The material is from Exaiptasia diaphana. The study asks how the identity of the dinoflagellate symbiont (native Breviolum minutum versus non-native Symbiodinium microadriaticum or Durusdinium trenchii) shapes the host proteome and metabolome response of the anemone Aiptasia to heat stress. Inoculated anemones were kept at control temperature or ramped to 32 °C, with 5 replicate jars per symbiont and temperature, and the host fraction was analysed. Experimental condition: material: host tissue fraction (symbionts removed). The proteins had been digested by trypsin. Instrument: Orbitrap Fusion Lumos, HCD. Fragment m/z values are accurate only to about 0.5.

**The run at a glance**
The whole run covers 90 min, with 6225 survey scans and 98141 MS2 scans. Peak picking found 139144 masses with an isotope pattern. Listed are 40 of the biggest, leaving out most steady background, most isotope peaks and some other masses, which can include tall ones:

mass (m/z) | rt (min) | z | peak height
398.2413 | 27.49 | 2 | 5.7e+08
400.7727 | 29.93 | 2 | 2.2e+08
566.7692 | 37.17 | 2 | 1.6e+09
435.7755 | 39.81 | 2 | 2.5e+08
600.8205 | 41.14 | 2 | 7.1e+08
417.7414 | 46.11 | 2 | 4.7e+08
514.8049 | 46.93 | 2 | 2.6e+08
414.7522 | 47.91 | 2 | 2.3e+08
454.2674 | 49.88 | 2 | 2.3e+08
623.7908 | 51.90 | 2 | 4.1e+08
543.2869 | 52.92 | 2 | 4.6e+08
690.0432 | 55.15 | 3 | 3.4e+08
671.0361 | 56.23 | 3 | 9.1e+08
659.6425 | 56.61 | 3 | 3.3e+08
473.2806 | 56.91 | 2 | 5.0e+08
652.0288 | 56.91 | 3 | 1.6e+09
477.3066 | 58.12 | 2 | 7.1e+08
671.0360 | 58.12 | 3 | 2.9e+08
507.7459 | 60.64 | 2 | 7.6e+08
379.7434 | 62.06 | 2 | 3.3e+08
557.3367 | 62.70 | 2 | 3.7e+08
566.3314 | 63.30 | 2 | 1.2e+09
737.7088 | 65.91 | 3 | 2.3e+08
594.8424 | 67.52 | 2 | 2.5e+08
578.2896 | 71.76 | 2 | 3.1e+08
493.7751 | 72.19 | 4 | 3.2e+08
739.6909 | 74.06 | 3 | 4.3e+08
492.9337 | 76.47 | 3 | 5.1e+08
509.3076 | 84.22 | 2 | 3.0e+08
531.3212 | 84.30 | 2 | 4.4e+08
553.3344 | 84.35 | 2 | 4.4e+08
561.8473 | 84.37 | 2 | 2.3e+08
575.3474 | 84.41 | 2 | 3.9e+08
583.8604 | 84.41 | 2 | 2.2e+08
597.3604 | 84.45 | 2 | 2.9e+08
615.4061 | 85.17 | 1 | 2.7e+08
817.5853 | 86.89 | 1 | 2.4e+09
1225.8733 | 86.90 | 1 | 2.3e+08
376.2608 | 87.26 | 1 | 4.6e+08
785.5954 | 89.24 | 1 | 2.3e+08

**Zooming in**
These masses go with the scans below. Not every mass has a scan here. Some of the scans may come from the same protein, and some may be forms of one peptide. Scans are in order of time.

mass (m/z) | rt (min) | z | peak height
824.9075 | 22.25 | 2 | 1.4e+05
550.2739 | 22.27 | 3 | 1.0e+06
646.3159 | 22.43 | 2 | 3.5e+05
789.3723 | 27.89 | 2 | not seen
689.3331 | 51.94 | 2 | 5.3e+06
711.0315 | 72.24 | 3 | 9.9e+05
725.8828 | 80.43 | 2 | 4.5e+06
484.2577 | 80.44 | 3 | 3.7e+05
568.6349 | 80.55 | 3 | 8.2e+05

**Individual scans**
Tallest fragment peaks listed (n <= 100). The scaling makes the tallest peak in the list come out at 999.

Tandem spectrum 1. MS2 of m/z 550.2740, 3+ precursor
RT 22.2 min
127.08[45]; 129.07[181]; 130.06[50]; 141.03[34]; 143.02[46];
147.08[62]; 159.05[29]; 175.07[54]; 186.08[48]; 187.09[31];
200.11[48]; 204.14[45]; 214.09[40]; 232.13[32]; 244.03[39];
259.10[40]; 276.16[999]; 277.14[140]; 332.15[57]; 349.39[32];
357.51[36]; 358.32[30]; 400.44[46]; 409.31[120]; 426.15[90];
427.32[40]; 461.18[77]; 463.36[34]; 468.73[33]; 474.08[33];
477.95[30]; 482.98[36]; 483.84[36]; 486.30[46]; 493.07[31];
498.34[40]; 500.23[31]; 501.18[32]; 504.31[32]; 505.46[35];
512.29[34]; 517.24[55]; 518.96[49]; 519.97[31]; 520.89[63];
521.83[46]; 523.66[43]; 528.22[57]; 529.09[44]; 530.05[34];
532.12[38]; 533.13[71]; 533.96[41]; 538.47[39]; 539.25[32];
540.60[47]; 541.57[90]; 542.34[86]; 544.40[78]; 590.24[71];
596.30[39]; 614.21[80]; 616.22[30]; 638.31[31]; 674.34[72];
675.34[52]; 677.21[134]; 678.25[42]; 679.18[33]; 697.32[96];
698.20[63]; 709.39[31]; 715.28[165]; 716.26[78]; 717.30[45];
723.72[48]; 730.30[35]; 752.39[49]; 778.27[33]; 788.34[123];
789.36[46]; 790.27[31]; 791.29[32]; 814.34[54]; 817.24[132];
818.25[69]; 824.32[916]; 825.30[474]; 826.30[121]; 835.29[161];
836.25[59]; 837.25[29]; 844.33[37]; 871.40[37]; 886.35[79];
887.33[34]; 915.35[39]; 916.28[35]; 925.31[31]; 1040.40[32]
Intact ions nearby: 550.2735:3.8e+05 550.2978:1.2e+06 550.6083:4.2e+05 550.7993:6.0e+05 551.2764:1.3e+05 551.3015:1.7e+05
Match: KLQEDTVGTSEEGAGK, firm, 99%
Peak annotations:
y1-18: 129.07
y1: 147.08
y2: 204.14
a2: 214.09
y4: 332.15
y9-18^2: 409.31
y5: 461.18
y6: 590.24
b5: 614.21
y7: 677.21
y7 13C: 678.25
b6-18: 697.32
b6: 715.28
b6 13C: 716.26
y8: 778.27
b7: 814.34
y9-18: 817.24
y9: 835.29
y9 13C: 836.25
b8: 871.40

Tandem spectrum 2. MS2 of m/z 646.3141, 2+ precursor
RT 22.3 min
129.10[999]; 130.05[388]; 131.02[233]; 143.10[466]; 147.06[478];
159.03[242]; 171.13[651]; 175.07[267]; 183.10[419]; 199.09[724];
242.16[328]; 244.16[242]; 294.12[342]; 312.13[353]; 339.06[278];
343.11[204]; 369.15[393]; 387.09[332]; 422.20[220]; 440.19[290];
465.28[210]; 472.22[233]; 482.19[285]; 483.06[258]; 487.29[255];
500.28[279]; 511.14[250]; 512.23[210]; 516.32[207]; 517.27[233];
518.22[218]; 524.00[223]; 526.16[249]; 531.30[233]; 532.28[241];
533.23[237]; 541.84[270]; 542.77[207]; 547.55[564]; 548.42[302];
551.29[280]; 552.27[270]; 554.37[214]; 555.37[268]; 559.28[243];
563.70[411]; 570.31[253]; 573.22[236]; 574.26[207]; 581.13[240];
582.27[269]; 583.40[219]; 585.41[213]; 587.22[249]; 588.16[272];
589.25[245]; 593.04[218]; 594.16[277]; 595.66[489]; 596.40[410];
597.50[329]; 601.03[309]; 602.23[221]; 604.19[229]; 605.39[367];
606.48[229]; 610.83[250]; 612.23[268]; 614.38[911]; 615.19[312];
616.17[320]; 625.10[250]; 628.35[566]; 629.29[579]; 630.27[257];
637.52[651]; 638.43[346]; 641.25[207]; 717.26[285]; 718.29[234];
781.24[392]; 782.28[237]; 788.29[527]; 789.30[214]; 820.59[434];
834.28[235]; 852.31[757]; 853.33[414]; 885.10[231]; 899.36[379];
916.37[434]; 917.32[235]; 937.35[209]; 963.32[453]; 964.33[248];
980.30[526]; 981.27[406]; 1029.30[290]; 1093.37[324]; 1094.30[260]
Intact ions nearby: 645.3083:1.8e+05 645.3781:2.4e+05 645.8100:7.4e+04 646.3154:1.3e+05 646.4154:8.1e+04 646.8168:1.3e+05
Match: TPIQATEEQM[Oxidation]K, firm, 99%
Peak annotations:
y1: 147.06
a2: 171.13
b2: 199.09
y2: 294.12
b3: 312.13
b4-18 or y3: 422.20
b4: 440.19
b5: 511.14
y4: 551.29
y10^2: 595.66
b6: 612.23
parent-18^2: 637.52
y6: 781.24
y6 13C: 782.28
y7-18: 834.28
y7: 852.31
y7 13C: 853.33
y8: 980.30
y8 13C: 981.27
y9: 1093.37
y9 13C: 1094.30

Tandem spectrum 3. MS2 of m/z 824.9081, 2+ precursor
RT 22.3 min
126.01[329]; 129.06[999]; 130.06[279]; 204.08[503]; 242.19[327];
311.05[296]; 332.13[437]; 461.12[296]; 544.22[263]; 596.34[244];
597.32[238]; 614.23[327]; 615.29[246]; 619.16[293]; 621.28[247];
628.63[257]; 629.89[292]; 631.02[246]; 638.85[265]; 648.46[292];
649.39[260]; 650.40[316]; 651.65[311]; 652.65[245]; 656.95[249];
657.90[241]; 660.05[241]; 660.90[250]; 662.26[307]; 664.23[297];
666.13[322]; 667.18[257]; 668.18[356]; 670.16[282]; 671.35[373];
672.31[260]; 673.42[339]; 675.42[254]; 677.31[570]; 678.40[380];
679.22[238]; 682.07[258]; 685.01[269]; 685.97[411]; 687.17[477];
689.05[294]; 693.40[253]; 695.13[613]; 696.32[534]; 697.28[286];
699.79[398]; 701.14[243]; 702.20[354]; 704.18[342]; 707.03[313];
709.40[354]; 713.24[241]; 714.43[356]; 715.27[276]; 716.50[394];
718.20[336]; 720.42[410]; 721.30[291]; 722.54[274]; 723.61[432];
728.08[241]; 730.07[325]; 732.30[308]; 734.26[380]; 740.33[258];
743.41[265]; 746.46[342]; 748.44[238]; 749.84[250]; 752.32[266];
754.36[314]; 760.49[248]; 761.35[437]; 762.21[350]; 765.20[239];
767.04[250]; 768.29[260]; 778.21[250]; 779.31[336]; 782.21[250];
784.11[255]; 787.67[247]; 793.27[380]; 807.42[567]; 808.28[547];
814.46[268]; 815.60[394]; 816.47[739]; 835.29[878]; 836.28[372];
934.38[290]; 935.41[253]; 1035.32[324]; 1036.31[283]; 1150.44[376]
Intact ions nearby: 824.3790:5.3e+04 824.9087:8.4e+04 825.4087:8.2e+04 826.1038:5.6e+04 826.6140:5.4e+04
Same neutral mass as scan 1, at another charge and at about the same time. The peaks in common include scan 1's b6, b7, y2, y4, y5, y7, y8 and y9.
Match: KLQEDTVGTSEEGAGK, firm, 99%
Peak annotations:
y1-18: 129.06
y2: 204.08
b2: 242.19
y4: 332.13
y5: 461.12
b5-18: 596.34
b5: 614.23
y7: 677.31
b6: 715.27
y8: 778.21
b7: 814.46
parent-18^2: 815.60
y9: 835.29
y9 13C: 836.28
y10: 934.38
y11: 1035.32
y12: 1150.44

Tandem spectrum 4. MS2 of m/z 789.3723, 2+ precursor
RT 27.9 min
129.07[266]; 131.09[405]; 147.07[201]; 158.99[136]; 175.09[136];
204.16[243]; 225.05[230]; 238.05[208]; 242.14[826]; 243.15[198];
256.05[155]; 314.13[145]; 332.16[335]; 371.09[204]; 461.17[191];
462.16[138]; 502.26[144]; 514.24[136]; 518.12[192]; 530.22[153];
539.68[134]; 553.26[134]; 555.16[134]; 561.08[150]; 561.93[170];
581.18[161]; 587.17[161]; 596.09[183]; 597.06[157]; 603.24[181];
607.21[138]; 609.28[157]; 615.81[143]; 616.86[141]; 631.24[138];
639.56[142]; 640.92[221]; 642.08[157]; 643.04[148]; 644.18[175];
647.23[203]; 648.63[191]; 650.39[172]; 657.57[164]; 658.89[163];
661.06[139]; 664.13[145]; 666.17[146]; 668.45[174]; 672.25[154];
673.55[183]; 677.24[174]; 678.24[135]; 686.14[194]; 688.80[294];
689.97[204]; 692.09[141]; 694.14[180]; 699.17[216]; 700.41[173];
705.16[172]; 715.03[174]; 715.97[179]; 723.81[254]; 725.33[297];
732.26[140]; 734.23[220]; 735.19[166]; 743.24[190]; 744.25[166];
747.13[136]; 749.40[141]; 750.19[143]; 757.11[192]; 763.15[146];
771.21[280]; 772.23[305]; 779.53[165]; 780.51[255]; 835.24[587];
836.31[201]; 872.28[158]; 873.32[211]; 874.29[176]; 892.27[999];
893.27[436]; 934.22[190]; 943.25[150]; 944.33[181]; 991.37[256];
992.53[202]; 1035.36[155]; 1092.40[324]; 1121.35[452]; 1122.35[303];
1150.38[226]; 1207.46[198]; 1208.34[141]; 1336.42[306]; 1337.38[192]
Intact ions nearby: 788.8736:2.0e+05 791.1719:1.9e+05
Match: LQEDTVGTSE[Carbamidomethyl]EGAGK, tentative, 40% / LQEDTVGTSEE[Carbamidomethyl]GAGK, speculative, 35%
Peak annotations, taking the likeliest candidate:
y1: 147.07
y2: 204.16
b2-17: 225.05
b2: 242.14
y4-18: 314.13
y4: 332.16
b3: 371.09
y5: 461.17
b5: 587.17
y6: 647.23
b6: 686.14
b7-18: 725.33
y7: 734.23
b7: 743.24
parent-18^2: 780.51
y8: 835.24
y8 13C: 836.31
y9: 892.27
y9 13C: 893.27
y10: 991.37
y10 13C: 992.53
y11: 1092.40
y12: 1207.46
y12 13C: 1208.34
y13: 1336.42
y13 13C: 1337.38

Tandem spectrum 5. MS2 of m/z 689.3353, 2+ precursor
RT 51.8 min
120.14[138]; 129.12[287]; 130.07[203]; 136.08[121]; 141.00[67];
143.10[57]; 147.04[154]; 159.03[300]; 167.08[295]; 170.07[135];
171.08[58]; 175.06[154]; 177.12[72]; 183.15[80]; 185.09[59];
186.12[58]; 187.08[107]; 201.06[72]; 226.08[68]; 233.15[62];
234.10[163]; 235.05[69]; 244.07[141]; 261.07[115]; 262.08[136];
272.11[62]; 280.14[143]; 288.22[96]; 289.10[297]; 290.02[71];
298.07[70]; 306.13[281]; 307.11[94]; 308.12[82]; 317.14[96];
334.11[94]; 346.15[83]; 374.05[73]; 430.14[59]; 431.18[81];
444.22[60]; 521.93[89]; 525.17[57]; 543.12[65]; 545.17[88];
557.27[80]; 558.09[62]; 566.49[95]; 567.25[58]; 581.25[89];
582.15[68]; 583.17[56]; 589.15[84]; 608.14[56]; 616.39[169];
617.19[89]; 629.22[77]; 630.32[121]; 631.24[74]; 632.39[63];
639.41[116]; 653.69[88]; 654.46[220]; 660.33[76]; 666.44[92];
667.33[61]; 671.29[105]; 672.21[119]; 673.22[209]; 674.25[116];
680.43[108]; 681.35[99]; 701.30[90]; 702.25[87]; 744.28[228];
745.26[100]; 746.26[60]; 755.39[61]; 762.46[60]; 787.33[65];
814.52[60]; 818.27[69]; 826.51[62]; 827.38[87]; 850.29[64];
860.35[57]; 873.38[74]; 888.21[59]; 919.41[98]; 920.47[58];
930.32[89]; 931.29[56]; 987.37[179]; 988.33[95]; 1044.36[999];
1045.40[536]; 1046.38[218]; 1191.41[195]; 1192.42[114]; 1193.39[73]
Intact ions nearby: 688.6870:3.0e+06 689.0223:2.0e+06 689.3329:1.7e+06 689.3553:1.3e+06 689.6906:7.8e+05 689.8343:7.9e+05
Match: WFGGGEAGAQEIR, firm, 99%
Peak annotations:
y1: 175.06
y2: 288.22
a2: 306.13
b2: 334.11
b3-17: 374.05
b4-18: 430.14
y4: 545.17
y6: 673.22
y6 13C: 674.25
parent-18^2: 680.43
y7: 744.28
y7 13C: 745.26
y8: 873.38
y9: 930.32
y9 13C: 931.29
y10: 987.37
y10 13C: 988.33
y11: 1044.36
y11 13C: 1045.40
y12: 1191.41
y12 13C: 1192.42

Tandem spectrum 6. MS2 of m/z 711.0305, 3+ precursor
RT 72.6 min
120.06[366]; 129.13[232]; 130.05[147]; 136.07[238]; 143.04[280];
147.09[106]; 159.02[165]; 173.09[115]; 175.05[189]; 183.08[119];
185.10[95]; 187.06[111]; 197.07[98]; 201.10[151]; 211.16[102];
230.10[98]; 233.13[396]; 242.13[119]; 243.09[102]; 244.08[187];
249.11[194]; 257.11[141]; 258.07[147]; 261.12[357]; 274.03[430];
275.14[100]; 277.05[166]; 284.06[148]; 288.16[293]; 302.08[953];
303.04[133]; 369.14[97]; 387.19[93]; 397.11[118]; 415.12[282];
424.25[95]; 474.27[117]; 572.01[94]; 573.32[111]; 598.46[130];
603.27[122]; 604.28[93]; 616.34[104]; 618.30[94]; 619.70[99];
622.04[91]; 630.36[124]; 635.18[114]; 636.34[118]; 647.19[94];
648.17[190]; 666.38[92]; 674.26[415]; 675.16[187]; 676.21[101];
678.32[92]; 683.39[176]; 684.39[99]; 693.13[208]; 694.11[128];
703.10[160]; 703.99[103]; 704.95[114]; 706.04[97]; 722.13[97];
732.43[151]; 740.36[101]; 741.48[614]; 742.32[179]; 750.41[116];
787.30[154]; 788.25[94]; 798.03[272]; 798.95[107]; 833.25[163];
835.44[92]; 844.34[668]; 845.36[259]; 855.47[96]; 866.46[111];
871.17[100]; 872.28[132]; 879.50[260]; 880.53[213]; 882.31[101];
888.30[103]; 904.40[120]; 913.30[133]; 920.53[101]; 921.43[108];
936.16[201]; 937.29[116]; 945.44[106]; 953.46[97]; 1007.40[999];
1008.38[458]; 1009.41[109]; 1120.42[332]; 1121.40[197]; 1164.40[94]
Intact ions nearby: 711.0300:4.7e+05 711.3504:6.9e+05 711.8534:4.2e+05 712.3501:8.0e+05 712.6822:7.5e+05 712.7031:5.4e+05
Match: LFIYLPIEH[Carbamidomethyl]SENIDDQK, tentative, 55% / LFIYLPIEHSE[Carbamidomethyl]NIDDQK, speculative, 10% / LFIYLPIE[Carbamidomethyl]HSENIDDQK, speculative, 5%
Peak annotations, taking the likeliest candidate:
imm F: 120.06
imm Y: 136.07
y1: 147.09
a2: 233.13
b2: 261.12
y9^2: 572.01
y5: 618.30
y10^2 or b10^2: 636.34
y11^2: 693.13
y6: 732.43
y12^2: 741.48
y13^2: 798.03
y7-17: 844.34
y7-17 13C: 845.36
y14^2: 879.50
y15^2: 936.16

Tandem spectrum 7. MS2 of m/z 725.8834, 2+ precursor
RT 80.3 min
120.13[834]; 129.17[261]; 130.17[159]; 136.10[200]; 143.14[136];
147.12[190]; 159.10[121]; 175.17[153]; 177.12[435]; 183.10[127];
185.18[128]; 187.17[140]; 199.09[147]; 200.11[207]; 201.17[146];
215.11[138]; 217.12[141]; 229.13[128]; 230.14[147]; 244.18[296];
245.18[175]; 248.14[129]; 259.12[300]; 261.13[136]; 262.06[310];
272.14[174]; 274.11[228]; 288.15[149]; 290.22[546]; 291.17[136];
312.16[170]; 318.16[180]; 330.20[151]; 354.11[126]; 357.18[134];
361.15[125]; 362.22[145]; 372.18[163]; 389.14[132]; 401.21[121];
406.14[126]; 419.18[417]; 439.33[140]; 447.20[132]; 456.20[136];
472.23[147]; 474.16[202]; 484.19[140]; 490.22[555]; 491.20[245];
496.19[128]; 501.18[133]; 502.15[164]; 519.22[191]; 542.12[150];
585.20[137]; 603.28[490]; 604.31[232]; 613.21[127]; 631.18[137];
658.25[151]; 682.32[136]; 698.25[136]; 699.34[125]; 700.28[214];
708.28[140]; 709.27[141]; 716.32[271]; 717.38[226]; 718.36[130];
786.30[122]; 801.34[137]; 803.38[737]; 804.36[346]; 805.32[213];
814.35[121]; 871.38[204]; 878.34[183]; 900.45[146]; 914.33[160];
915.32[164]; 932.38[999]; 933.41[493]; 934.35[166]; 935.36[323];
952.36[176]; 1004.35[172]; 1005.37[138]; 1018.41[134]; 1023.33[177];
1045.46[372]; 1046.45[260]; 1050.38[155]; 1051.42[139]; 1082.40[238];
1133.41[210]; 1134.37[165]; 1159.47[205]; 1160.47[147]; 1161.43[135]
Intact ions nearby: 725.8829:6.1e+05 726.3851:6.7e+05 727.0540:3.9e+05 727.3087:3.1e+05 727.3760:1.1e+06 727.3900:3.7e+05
Match: GSFNLESLLAGNTK, firm, 99%
Peak annotations:
imm F: 120.13
y1: 147.12
y2: 248.14
b3-18: 274.11
y3: 362.22
b4-17: 389.14
b4: 406.14
y4: 419.18
y5: 490.22
b5-18: 501.18
b5-17: 502.15
b5: 519.22
y6: 603.28
y6 13C: 604.31
b6-17: 631.18
y7: 716.32
y8: 803.38
y8 13C: 804.36
y9: 932.38
y9 13C: 933.41
y10: 1045.46
y10 13C: 1046.45
y11: 1159.47
y11 13C: 1160.47

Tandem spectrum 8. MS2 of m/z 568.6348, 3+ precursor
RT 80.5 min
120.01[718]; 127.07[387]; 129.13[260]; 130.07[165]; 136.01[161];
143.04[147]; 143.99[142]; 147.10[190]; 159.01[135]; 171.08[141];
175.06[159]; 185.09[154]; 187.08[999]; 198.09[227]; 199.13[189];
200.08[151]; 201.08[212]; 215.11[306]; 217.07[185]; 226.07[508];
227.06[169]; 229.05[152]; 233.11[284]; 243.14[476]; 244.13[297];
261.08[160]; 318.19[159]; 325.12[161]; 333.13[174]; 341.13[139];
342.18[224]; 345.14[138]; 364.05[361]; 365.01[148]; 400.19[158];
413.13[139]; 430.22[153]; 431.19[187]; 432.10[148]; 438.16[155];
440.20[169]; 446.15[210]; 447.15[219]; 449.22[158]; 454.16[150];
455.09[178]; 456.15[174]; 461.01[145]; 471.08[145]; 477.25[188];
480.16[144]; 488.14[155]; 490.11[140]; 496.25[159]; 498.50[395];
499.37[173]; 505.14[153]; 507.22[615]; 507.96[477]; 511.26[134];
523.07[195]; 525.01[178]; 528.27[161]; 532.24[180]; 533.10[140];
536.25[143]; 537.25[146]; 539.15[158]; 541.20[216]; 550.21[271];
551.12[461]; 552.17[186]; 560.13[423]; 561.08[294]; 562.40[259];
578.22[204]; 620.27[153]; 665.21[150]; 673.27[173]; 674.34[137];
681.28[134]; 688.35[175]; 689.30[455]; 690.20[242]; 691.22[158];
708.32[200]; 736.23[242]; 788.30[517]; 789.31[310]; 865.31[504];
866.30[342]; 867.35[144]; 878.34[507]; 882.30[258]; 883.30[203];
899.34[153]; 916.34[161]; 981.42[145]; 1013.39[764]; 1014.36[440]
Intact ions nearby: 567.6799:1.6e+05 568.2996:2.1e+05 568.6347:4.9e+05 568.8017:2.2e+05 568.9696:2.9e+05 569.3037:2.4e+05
Match: TITDFLPQVENIGEK, firm, 99%
Peak annotations:
imm F: 120.01
y1: 147.10
a2: 187.08
b2: 215.11
y3: 333.13
b4-18: 413.13
b4: 431.19
y4: 446.15
y9^2: 507.22
b9^2: 507.96
a5: 550.21
y5: 560.13
b5: 578.22
b6-18: 673.27
y6: 689.30
y6 13C: 690.20
y7 or b7: 788.30
y8 or b8: 916.34
y9: 1013.39
y9 13C: 1014.36

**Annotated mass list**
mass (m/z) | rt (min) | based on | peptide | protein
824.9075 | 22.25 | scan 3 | KLQEDTVGTSEEGAGK | DUF924-domain-containing protein (A0A913Y268)
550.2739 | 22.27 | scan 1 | KLQEDTVGTSEEGAGK | DUF924-domain-containing protein (A0A913Y268)
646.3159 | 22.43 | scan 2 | TPIQATEEQM[Oxidation]K | carbonic anhydrase (A0A913XV47)
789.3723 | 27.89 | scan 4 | LQEDTVGTSE[Carbamidomethyl]EGAGK (only a guess) | DUF924-domain-containing protein (A0A913Y268), if the peptide is right
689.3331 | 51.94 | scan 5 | WFGGGEAGAQEIR | DUF924-domain-containing protein (A0A913Y268)
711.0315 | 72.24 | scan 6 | LFIYLPIEH[Carbamidomethyl]SENIDDQK (uncertain) | DUF924-domain-containing protein (A0A913Y268), if the peptide is right
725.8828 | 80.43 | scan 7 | GSFNLESLLAGNTK | carbonic anhydrase (A0A913XV47)
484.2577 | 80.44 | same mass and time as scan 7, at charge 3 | GSFNLESLLAGNTK | carbonic anhydrase (A0A913XV47)
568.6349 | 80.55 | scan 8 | TITDFLPQVENIGEK | carbonic anhydrase (A0A913XV47)

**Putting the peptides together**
- Scans 1, 3 and 5: 2 peptides of DUF924-domain-containing protein (A0A913Y268). These scans cover residues 25-37 and 138-153 of its 200 residues. Scans 4 and 6 may belong here too.
- Scans 2, 7 and 8: 3 peptides of carbonic anhydrase (A0A913XV47). These scans cover residues 159-173, 178-191 and 216-226 of its 259 residues.